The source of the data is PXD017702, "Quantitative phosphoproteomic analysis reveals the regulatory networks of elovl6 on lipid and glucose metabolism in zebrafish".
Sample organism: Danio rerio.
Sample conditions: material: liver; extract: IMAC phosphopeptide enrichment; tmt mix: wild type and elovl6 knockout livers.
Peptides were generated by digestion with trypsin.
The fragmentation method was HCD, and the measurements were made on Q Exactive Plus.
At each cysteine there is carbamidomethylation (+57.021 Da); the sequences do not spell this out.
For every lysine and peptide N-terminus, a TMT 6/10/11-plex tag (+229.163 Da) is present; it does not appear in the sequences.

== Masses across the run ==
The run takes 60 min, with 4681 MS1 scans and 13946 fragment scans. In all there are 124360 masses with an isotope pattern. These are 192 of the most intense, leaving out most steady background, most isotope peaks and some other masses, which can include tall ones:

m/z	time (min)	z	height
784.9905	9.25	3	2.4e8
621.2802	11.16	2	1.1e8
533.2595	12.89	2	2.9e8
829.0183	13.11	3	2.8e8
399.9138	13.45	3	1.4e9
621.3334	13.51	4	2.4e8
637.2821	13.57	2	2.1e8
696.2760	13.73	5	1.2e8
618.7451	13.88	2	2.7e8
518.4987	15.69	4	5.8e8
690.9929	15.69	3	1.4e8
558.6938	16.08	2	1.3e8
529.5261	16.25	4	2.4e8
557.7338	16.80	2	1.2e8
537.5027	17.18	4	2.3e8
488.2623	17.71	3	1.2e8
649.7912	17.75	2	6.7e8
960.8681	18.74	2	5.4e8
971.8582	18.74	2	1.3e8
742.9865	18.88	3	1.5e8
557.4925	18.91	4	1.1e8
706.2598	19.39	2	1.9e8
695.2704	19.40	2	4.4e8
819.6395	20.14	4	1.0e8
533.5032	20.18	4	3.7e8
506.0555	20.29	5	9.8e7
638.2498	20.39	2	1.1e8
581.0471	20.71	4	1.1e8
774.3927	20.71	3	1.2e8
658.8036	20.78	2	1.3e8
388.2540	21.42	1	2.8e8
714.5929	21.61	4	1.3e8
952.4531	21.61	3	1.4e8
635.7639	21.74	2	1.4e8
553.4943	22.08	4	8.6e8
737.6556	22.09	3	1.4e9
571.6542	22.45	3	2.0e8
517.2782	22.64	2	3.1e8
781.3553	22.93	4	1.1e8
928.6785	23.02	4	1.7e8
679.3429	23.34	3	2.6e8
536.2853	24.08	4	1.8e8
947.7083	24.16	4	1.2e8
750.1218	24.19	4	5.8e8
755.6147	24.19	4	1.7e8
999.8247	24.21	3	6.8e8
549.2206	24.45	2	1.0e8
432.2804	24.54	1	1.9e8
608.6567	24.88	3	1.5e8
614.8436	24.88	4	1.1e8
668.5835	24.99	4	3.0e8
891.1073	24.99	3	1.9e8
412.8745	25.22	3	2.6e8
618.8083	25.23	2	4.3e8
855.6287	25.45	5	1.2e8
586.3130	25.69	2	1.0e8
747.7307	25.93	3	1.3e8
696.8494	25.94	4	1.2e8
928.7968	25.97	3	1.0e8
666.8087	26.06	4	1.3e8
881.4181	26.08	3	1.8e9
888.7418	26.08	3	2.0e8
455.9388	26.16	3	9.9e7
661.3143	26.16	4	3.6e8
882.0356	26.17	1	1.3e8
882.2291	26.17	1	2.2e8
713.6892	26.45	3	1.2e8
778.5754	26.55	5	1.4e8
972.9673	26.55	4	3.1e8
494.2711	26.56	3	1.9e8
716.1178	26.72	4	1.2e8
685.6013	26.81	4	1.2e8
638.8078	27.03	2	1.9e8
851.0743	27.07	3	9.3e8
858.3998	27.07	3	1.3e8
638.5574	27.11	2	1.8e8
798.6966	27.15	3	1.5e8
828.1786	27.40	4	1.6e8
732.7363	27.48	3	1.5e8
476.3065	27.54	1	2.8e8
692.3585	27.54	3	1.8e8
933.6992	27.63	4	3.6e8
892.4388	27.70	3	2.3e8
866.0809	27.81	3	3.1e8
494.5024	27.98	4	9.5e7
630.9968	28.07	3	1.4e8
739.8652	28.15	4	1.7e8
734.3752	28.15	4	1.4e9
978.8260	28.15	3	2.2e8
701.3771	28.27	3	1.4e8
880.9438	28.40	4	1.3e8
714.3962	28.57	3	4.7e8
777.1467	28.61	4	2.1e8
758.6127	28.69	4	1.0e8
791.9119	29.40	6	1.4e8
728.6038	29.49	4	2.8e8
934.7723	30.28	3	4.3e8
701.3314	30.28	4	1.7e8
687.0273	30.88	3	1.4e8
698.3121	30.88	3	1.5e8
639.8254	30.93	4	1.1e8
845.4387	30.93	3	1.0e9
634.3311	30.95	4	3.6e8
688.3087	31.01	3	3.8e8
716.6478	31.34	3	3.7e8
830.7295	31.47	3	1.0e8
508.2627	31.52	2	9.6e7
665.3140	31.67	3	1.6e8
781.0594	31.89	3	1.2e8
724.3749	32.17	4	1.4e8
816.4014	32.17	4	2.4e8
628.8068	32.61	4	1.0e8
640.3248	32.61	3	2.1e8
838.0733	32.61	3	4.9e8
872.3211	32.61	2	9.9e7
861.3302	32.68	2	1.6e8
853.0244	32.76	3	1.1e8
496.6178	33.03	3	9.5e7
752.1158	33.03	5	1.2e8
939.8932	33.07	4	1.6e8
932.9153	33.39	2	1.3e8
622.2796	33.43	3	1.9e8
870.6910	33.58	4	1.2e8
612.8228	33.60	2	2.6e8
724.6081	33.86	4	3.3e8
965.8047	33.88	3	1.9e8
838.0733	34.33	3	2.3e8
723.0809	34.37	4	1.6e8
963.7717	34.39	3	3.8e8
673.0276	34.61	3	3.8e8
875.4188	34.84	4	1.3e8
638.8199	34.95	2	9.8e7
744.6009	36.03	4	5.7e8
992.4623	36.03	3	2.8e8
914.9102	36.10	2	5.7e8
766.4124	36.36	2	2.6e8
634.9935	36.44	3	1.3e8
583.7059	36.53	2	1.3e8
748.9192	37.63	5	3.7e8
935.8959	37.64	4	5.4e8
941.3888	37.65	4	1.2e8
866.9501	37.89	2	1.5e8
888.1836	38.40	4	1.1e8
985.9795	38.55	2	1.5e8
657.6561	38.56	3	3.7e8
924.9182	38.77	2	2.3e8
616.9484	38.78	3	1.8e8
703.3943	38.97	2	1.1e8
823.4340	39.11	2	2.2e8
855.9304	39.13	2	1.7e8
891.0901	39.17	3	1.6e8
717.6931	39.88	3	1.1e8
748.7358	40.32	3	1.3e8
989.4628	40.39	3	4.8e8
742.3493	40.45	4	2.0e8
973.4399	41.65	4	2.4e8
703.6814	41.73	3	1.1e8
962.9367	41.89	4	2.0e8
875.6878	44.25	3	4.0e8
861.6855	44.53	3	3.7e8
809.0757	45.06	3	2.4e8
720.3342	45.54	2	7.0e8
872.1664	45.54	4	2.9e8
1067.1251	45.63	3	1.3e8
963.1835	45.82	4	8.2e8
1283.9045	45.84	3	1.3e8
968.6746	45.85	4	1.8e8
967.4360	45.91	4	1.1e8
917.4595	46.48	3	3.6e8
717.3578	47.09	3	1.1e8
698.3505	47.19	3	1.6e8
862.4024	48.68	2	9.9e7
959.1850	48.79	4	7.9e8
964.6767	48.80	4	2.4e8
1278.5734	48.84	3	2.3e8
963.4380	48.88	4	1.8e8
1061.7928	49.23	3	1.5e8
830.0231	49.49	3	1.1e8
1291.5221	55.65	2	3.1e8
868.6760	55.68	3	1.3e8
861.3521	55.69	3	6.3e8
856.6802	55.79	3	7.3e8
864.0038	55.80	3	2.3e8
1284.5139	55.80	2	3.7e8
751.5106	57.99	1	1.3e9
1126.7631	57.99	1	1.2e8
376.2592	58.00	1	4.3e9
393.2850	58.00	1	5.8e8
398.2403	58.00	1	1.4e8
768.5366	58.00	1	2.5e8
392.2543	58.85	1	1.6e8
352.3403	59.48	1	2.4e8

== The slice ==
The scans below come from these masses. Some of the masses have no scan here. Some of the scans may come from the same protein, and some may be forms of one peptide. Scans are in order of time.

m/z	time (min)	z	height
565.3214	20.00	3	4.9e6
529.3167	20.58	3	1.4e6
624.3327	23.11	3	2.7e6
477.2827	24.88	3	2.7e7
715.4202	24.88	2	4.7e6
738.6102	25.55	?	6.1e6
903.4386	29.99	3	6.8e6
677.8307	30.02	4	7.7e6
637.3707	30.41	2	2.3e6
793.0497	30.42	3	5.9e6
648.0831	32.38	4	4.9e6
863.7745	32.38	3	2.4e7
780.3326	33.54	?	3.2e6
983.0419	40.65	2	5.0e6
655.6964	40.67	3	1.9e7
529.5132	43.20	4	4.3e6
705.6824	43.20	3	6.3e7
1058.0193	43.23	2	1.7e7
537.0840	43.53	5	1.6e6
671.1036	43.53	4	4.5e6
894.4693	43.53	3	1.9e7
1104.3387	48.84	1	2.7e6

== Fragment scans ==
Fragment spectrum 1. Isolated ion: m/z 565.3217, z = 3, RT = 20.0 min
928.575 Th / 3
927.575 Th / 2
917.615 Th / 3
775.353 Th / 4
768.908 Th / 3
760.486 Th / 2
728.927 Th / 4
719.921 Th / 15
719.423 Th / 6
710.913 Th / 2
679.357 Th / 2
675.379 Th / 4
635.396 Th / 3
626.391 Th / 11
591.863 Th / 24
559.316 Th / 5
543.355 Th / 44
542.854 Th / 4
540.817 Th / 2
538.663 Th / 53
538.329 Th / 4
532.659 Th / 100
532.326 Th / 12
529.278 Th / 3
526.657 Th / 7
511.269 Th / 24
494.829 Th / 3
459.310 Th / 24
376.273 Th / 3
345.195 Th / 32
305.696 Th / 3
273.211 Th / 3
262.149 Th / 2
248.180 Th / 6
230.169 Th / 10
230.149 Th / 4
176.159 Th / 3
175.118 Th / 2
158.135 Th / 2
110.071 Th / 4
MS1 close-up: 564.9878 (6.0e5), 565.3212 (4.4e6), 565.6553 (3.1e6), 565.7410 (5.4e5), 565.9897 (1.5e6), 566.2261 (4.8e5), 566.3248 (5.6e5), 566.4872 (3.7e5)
Proposed peptides:
1. DPS(ph)PAPSKK - secure
Interpreted peaks:
tag ion	230.169
b1	345.195
y1	376.273
y4(2+)	459.310
y5(2+)	494.829
b3-H3PO4	511.269
precursor-H3PO4(3+)	532.659
y6(2+)	543.355
precursor-H2O(3+)	559.316
y8-H3PO4(2+)	626.391
y8(2+)	675.379
b5-H3PO4	679.357
y4	917.615

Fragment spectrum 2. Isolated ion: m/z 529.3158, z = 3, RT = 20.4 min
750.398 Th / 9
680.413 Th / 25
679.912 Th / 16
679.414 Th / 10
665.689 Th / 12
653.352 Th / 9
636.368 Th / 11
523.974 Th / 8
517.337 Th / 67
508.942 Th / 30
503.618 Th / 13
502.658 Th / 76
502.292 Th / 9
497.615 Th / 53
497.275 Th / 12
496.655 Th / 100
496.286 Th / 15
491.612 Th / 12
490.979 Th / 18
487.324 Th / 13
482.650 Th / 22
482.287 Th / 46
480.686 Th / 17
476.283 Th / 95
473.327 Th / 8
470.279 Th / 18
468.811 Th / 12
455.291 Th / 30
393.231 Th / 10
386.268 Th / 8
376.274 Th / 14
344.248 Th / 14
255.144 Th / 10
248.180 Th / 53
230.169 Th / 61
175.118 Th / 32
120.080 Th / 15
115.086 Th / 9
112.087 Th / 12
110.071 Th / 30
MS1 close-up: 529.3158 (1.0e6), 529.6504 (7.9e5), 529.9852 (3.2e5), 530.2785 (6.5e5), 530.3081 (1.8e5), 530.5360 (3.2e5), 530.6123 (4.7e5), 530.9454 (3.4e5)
Proposed peptides:
1. RS(ph)PPIPPKR - probable
Interpreted peaks:
immonium R-NH3	112.087
y1	175.118
tag ion	230.169
b1	386.268
b2-H3PO4	455.291
y6(2+)	468.811
precursor-H3PO4(3+)	496.655
y7(2+)	517.337

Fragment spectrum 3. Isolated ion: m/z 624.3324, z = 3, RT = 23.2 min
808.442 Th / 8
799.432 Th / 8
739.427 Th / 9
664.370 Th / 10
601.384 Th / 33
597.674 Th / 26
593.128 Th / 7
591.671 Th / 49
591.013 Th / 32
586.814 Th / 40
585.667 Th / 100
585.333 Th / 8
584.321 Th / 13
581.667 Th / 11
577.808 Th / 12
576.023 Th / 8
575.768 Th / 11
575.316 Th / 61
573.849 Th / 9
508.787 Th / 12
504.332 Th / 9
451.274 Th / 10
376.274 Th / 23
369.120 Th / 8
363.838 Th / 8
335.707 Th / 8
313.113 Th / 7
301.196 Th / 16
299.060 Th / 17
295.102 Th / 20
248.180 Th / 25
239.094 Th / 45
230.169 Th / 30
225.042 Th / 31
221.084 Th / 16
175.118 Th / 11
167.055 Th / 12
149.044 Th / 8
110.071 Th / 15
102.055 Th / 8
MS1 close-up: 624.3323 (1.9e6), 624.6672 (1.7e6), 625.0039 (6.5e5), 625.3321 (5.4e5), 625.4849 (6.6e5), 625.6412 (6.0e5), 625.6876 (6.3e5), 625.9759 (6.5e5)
Proposed peptides:
1. RYPPSVSSS(ph)PQK - probable
Interpreted peaks:
tag ion	230.169
y3(2+)	301.196
y4-H3PO4(2+)	335.707
y1	376.274
y2	504.332
b7(2+)	508.787
b9-H3PO4(2+)	586.814
precursor-H3PO4(3+)	591.671
y3	601.384

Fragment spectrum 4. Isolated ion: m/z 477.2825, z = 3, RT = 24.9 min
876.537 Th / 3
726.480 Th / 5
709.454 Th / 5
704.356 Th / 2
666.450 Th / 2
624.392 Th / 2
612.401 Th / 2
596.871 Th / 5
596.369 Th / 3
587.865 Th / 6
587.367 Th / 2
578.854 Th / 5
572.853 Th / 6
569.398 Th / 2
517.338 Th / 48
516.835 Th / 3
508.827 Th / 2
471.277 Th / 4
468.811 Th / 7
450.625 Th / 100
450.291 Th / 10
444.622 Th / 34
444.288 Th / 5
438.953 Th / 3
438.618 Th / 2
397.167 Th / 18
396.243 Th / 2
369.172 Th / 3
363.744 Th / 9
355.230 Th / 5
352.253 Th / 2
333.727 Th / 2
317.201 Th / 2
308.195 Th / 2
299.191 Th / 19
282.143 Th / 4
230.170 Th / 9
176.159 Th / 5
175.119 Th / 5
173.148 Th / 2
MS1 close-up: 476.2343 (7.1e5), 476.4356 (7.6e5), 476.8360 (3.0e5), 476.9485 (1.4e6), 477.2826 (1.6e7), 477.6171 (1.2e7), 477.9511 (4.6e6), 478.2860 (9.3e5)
Relative to scan 2, the neutral mass is about 156.10 Da lighter. The peaks in common include scan 2's y1, y6(2+) and y7(2+).
Proposed peptides:
1. S(ph)PPIPPKR - secure
Interpreted peaks:
y1	175.119
tag ion	230.170
int PPI	308.195
y4-NH3(2+)	355.230
y4(2+)	363.744
a1	369.172
b2-H3PO4	396.243
b1	397.167
precursor-H3PO4(3+)	444.622
y6(2+)	468.811
precursor-H2O(3+)	471.277
y7-NH3(2+)	508.827
y7(2+)	517.338
y3-NH3	612.401
b4	704.356
y4-NH3	709.454
y4	726.480

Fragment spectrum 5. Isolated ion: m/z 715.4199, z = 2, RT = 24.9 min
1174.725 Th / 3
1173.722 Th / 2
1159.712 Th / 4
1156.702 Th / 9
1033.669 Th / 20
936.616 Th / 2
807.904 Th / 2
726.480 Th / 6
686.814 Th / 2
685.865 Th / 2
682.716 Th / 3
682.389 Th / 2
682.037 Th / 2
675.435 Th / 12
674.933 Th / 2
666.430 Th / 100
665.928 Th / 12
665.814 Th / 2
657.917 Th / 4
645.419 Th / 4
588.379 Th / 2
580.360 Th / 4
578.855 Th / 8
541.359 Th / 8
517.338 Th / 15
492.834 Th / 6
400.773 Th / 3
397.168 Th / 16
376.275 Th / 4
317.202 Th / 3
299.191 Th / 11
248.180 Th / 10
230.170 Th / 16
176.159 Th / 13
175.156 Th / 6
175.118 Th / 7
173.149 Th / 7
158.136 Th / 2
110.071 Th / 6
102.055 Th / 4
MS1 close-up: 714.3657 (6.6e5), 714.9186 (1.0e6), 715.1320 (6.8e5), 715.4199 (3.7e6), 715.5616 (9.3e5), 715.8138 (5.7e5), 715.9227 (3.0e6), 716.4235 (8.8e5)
The same neutral mass as scan 4, at another charge and at about the same time. The peaks in common include that scan's b1, y1, y4 and y7(2+).
Proposed peptides:
1. S(ph)PPIPPKR - probable
Interpreted peaks:
y1	175.118
tag ion	230.170
b1	397.168
y7(2+)	517.338
precursor-H3PO4(2+)	666.430
y4	726.480
y6	936.616
y7	1033.669

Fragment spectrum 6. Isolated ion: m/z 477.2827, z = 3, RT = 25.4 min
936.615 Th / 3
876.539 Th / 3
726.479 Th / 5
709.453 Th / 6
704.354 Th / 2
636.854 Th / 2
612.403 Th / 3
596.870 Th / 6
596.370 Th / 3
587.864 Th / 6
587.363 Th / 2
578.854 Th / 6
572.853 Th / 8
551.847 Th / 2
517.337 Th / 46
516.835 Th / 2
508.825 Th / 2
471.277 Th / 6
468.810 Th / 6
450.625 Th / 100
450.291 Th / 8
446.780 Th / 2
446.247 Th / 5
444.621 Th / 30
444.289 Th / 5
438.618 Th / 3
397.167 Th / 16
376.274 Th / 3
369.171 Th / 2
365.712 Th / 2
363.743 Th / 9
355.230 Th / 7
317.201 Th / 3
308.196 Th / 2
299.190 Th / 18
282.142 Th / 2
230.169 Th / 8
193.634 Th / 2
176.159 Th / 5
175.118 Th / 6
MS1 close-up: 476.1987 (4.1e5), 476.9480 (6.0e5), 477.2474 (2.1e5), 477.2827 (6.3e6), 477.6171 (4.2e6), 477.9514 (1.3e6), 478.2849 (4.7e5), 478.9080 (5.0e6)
Same precursor as scan 4. Recurring here: scan 4's b1, b4, y1, y4, y4(2+), y6(2+) and y7(2+).
Proposed peptides:
1. S(ph)PPIPPKR - secure
Interpreted peaks:
y1	175.118
tag ion	230.169
int PPI	308.196
y4-NH3(2+)	355.230
y4(2+)	363.743
a1	369.171
b1	397.167
precursor-H3PO4(3+)	444.621
y6(2+)	468.810
precursor-H2O(3+)	471.277
y7-NH3(2+)	508.825
y7(2+)	517.337
y3-NH3	612.403
b4	704.354
y4-NH3	709.453
y4	726.479
y6	936.615

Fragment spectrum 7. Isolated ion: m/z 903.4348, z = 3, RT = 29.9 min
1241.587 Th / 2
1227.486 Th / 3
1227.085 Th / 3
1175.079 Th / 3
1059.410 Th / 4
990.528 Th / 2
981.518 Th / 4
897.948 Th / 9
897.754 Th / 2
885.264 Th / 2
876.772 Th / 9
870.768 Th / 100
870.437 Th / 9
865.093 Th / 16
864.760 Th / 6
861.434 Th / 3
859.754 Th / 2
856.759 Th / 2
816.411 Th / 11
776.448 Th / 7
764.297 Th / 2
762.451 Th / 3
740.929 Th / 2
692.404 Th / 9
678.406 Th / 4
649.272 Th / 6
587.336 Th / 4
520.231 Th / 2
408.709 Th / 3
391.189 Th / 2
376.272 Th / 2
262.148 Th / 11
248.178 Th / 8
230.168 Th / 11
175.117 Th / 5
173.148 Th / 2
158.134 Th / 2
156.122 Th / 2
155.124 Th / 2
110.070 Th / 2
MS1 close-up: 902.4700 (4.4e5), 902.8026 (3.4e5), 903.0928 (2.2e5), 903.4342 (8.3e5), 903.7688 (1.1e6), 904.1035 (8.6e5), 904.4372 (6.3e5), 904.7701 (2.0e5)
Proposed peptides:
1. WREDKPLPAPES(ph)DEEESR - secure
Interpreted peaks:
y1	175.117
tag ion	230.168
y2	262.148
y3	391.189
b4(2+)	408.709
y4	520.231
b5(2+)	587.336
y5	649.272
b7(2+)	692.404
b8(2+)	740.929
y6	764.297
b9(2+)	776.448
b4	816.411
precursor-H3PO4(3+)	870.768
precursor-NH3(3+)	897.754
y14-H3PO4(2+)	897.948
b13-H3PO4(2+)	981.518
y9-H3PO4	1059.410
b16-H3PO4(2+)	1175.079

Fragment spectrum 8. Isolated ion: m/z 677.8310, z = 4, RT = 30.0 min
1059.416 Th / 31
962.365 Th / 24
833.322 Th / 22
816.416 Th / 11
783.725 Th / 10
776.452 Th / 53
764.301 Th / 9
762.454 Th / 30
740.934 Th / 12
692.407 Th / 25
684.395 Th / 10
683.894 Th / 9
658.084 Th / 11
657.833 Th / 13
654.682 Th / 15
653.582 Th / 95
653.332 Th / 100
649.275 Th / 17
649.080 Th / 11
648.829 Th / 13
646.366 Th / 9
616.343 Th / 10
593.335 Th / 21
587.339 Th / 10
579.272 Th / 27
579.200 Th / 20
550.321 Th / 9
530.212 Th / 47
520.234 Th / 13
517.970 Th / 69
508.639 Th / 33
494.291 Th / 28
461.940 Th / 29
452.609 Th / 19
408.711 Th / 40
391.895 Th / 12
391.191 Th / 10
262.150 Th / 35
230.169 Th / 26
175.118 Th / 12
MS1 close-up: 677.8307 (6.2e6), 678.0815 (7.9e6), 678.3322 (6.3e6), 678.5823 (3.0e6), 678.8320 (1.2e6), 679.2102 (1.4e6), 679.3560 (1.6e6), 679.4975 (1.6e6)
Same neutral mass as scan 7, at another charge and at about the same time. Shared peaks include scan 7's b8(2+), b9(2+), y1, y2, y3, y4, y5 and y6.
Proposed peptides:
1. WREDKPLPAPES(ph)DEEESR - secure
Interpreted peaks:
y1	175.118
tag ion	230.169
y2	262.150
y3	391.191
b5(3+)	391.895
b4(2+)	408.711
b7(3+)	461.940
b8(3+)	494.291
b9(3+)	517.970
y4	520.234
y9-H3PO4(2+)	530.212
b10(3+)	550.321
y9(2+)	579.200
b5(2+)	587.339
b11(3+)	593.335
y5	649.275
precursor-H3PO4(4+)	653.332
precursor-H3PO4(4+) isotope	653.582
b7-NH3(2+)	683.894
b7-NH3(2+) isotope	684.395
b7(2+)	692.407
b8(2+)	740.934
y6	764.301
b9(2+)	776.452
b4	816.416
y7-H3PO4	833.322
y8-H3PO4	962.365
y9-H3PO4	1059.416

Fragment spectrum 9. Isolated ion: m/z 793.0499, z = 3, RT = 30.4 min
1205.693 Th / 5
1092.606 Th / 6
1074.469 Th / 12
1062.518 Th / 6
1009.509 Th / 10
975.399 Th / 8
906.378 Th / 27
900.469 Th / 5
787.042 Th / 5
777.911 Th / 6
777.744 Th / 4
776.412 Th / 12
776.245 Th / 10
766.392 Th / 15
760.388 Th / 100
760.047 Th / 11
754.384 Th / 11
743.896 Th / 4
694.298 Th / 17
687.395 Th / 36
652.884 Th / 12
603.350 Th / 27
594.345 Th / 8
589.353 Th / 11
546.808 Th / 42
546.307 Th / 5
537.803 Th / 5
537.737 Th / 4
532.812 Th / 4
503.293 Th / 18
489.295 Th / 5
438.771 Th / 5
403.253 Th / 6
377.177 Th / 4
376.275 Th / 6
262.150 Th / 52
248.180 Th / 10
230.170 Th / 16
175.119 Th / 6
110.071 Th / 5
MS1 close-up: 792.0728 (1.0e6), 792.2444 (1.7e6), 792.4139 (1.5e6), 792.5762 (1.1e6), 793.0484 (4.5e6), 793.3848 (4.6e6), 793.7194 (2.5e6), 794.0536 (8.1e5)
Proposed peptides:
1. KSMAESIVS(ph)PDSTEDSR - secure
Interpreted peaks:
y1	175.119
tag ion	230.170
y2	262.150
y3	377.177
b3(2+)	403.253
b4(2+)	438.771
b5(2+)	503.293
y10-H3PO4(2+)	537.737
b6-H2O(2+)	537.803
b6(2+)	546.808
b7-H2O(2+)	594.345
b7(2+)	603.350
b8(2+)	652.884
b9-H3PO4(2+)	687.395
y6	694.298
precursor-H3PO4(3+)	760.388
precursor-H2O(3+)	787.042
y8	906.378
y9-H3PO4	975.399
b15-H3PO4(2+)	1009.509
y10-H3PO4	1074.469
b6	1092.606
b7	1205.693

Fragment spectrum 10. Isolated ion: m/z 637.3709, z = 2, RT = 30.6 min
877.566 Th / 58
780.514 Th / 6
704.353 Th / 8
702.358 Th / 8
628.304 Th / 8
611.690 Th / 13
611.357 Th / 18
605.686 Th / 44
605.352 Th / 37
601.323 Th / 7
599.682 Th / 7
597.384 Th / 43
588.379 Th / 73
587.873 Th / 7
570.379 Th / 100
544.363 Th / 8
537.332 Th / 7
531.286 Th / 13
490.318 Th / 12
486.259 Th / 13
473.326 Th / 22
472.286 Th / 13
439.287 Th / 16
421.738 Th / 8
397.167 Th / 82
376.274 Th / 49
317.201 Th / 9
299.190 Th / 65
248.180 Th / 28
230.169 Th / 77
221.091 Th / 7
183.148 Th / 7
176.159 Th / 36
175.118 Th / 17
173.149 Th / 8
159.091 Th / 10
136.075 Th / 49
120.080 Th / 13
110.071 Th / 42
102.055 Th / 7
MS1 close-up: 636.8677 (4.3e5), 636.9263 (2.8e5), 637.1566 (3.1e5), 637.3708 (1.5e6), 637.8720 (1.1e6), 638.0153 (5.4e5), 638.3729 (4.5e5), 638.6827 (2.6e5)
Compared with scan 5, this peptide measures about 156.10 Da lighter. Shared peaks include scan 5's b1. Moved by the same mass, divided by the ion's charge: that scan's y4 to 570.379 (y3 here), y6 to 780.514 (y5 here), y7 to 877.566 (y6 here), y7(2+) to 439.287 (y6(2+) here).
Proposed peptides:
1. S(ph)PPIPPK - probable
Interpreted peaks:
tag ion	230.169
y1	376.274
b1	397.167
y6(2+)	439.287
y2	473.326
y3	570.379
precursor-H3PO4(2+)	588.379
b4	704.353
y5	780.514
y6	877.566

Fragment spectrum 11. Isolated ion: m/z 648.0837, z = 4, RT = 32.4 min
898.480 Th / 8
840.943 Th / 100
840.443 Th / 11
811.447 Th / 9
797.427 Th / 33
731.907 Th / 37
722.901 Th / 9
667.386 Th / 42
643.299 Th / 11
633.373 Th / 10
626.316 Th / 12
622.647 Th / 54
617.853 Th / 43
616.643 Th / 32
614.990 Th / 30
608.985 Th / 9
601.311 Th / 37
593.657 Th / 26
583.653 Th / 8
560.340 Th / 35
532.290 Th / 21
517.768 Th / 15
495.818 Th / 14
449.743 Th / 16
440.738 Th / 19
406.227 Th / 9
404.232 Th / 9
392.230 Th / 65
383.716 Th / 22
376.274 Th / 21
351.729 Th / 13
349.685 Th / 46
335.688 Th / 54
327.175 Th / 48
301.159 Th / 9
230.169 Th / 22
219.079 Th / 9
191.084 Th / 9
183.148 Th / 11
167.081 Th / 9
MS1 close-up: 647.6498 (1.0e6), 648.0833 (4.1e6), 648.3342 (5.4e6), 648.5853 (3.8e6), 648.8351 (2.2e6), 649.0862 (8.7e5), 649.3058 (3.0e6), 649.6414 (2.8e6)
Proposed peptides:
1. SSQS(ph)PISMEVDEKQEK - secure
Interpreted peaks:
int SM-CO	191.084
int SM	219.079
tag ion	230.169
y1	376.274
b2	404.232
y4(2+)	495.818
b3	532.290
y5(2+)	560.340
b4-H3PO4	601.311
y6(2+)	617.853
y3	633.373
y7(2+)	667.386
y8-H2O(2+)	722.901
y8(2+)	731.907
y9(2+)	797.427
b6-H3PO4	811.447
y10(2+)	840.943
b7-H3PO4	898.480

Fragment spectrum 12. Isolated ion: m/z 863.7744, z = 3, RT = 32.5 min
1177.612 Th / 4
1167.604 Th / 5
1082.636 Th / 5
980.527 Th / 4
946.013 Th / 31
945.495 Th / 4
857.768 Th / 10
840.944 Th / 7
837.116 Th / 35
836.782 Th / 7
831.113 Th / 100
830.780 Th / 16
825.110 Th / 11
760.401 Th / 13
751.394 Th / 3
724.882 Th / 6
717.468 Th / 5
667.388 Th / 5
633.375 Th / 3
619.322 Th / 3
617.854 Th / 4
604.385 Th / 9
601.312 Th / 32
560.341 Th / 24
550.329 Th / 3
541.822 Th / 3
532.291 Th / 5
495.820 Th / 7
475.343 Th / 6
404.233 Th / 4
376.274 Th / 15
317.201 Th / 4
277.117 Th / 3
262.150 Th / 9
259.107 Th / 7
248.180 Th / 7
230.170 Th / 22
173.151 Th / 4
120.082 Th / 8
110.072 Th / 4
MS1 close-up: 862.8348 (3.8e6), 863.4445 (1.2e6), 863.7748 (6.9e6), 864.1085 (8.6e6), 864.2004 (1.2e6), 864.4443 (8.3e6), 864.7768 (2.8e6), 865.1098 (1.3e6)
The same neutral mass as scan 11, in a different charge state and at about the same time. The peaks in common include that scan's b3, y1, y3, y4(2+), y5(2+), y6(2+), y7(2+) and y10(2+).
Proposed peptides:
1. SSQS(ph)PISMEVDEKQEK - probable
Interpreted peaks:
tag ion	230.170
b1	317.201
y1	376.274
b2	404.233
y4(2+)	495.820
b3	532.291
y5(2+)	560.341
b4-H3PO4	601.312
y6(2+)	617.854
y3	633.375
y7(2+)	667.388
precursor-H3PO4(3+)	831.113
y10(2+)	840.944
precursor-H2O(3+)	857.768
y12(2+)	946.013
y13-H3PO4(2+)	980.527

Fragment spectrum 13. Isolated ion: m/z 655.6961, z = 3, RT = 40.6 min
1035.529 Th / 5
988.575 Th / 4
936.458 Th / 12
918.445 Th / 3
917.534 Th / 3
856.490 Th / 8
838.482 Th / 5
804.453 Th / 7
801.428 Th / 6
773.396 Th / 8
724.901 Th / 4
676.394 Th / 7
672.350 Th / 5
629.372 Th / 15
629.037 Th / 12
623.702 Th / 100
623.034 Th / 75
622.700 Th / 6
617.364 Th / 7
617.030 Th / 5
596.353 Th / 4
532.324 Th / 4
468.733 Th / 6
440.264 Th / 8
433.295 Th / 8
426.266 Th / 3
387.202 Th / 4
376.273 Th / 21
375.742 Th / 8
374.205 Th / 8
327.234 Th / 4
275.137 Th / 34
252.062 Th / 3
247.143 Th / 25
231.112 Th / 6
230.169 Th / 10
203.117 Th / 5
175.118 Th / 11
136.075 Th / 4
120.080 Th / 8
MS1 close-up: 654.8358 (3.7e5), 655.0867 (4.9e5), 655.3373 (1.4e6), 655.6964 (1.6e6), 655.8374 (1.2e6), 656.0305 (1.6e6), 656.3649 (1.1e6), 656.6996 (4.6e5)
Proposed peptides:
1. VRPVS(ph)EALQSSTLLR - probable
Interpreted peaks:
y1	175.118
tag ion	230.169
b5-H3PO4(2+)	375.742
b6-H3PO4(2+)	440.264
b8-H3PO4(2+)	532.324
b9-H3PO4(2+)	596.353
precursor-H3PO4(3+)	623.034
y6	676.394
y7	804.453
y8	917.534
y9	988.575

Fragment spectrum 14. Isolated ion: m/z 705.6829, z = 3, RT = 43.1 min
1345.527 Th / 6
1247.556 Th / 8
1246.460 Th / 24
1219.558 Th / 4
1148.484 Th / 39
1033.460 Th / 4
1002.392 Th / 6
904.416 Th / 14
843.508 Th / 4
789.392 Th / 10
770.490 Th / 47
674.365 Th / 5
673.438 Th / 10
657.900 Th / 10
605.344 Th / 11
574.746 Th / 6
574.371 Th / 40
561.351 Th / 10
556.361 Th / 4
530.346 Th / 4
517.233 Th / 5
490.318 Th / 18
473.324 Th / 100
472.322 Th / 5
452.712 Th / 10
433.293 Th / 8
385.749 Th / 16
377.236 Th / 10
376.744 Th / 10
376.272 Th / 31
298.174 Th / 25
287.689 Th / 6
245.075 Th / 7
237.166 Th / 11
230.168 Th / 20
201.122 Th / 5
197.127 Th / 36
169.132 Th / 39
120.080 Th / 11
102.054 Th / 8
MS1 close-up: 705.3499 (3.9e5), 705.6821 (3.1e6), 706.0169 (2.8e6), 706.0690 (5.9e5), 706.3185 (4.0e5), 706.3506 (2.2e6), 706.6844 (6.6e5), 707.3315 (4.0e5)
Proposed peptides:
1. FIDS(ph)DDEDVPVTPK - secure
Interpreted peaks:
immonium E	102.054
immonium F	120.080
int VP-CO	169.132
int VP	197.127
int VT	201.122
tag ion	230.168
y2(2+)	237.166
int DE	245.075
y3(2+)	287.689
int PVT	298.174
y1	376.272
y5-H2O(2+)	376.744
b1	377.236
y5(2+)	385.749
y2	473.324
b2	490.318
y3-H2O	556.361
y3	574.371
b3	605.344
y4	673.438
b4-H3PO4	674.365
y5	770.490
b5-H3PO4	789.392
b6-H3PO4	904.416
b6	1002.392
b7-H3PO4	1033.460
b8-H3PO4	1148.484
b8	1246.460
b9-H3PO4	1247.556
b9	1345.527

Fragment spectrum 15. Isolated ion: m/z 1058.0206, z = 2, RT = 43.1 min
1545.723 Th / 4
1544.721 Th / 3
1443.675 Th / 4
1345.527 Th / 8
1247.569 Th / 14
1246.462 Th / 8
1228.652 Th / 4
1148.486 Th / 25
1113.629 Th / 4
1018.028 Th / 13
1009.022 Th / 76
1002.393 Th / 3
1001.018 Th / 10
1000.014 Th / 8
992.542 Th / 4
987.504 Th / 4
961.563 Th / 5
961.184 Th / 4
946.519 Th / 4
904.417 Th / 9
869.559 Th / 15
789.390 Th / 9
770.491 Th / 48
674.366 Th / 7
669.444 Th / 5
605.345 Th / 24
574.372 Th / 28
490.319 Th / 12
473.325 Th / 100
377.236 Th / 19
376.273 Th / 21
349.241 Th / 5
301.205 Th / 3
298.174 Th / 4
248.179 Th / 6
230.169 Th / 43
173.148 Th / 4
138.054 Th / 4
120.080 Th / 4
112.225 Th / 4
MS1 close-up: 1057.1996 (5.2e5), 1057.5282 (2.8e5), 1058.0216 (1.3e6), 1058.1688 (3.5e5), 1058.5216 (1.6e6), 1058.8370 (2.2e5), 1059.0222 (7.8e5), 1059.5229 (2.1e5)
The same neutral mass as scan 14, at another charge and at about the same time. Recurring here: scan 14's b3, b6, b8, b9, y1, y2, y3 and y5.
Proposed peptides:
1. FIDS(ph)DDEDVPVTPK - secure
Interpreted peaks:
immonium F	120.080
tag ion	230.169
int PVT	298.174
a1	349.241
y1	376.273
b1	377.236
y2	473.325
b2	490.319
y3	574.372
b3	605.345
b4-H3PO4	674.366
y5	770.491
b5-H3PO4	789.390
y6	869.559
b6-H3PO4	904.417
b6	1002.393
precursor-H3PO4(2+)	1009.022
y8	1113.629
b8-H3PO4	1148.486
y9	1228.652
b8	1246.462
b9	1345.527
b11-H3PO4	1443.675
b12-H3PO4	1544.721
b12-H3PO4 isotope	1545.723

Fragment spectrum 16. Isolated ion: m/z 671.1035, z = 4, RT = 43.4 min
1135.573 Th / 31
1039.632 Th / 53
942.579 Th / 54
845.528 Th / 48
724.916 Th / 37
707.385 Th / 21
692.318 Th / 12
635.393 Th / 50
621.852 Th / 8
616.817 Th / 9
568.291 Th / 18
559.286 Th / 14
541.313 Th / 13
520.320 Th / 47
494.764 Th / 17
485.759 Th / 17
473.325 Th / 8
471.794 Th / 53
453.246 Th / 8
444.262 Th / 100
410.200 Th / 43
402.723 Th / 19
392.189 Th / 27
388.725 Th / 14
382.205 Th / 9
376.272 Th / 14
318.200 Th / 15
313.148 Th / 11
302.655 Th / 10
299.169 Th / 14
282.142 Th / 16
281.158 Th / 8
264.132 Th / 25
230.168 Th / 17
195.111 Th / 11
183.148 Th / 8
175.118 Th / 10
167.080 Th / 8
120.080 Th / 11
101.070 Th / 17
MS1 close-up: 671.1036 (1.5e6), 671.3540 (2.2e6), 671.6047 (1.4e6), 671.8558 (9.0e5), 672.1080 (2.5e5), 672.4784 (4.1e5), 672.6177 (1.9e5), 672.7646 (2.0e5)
Proposed peptides:
1. VDPPS(ph)PTTEPPSQPPPLPLHIR - probable
Interpreted peaks:
immonium Q	101.070
y1	175.118
int PP	195.111
tag ion	230.168
int PPS-H2O	264.132
int PPS	282.142
int PSQ	313.148
y5(2+)	318.200
int PPSQ	410.200
b2	444.262
y8(2+)	471.794
y9(2+)	520.320
b3	541.313
y5	635.393
b5-H3PO4	707.385
y13(2+)	724.916
y7	845.528
y8	942.579
y9	1039.632
b9-H3PO4	1135.573

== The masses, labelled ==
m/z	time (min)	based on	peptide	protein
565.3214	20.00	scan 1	DPS(ph)PAPSKK	mphosph8
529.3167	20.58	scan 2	RS(ph)PPIPPKR	phactr4a
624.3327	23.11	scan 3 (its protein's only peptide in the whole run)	RYPPSVSSS(ph)PQK	ubap2l (rests on one peptide)
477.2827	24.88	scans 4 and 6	S(ph)PPIPPKR	phactr4a
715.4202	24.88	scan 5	S(ph)PPIPPKR	phactr4a
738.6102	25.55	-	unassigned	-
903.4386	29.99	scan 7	WREDKPLPAPES(ph)DEEESR	mphosph8
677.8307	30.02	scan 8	WREDKPLPAPES(ph)DEEESR	mphosph8
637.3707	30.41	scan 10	S(ph)PPIPPK	phactr4a
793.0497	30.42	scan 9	KSMAESIVS(ph)PDSTEDSR	mphosph8
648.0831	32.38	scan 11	SSQS(ph)PISMEVDEKQEK	mphosph8
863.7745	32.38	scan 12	SSQS(ph)PISMEVDEKQEK	mphosph8
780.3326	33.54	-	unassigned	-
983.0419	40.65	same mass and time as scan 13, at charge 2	VRPVS(ph)EALQSSTLLR	phactr4a
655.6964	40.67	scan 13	VRPVS(ph)EALQSSTLLR	phactr4a
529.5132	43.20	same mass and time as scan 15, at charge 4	FIDS(ph)DDEDVPVTPK	mphosph8
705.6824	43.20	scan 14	FIDS(ph)DDEDVPVTPK	mphosph8
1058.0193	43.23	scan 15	FIDS(ph)DDEDVPVTPK	mphosph8
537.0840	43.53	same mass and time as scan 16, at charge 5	VDPPS(ph)PTTEPPSQPPPLPLHIR	phactr4a
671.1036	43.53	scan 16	VDPPS(ph)PTTEPPSQPPPLPLHIR	phactr4a
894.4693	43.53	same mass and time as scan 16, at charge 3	VDPPS(ph)PTTEPPSQPPPLPLHIR	phactr4a
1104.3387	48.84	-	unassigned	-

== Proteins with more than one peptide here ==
- Scans 1, 7, 8, 9, 11, 12, 14 and 15: 5 peptides of M-phase phosphoprotein 8 (mphosph8, B0S768). These scans cover residues 141-167, 173-186, 456-471 and 559-575 of its 946 residues.
- Scans 2, 4, 5, 6, 10, 13 and 16: 5 peptides of Phosphatase and actin regulator 4 (phactr4a, A0AB13A991). These scans cover residues 371-385, 646-654 and 731-752 of its 1056 residues.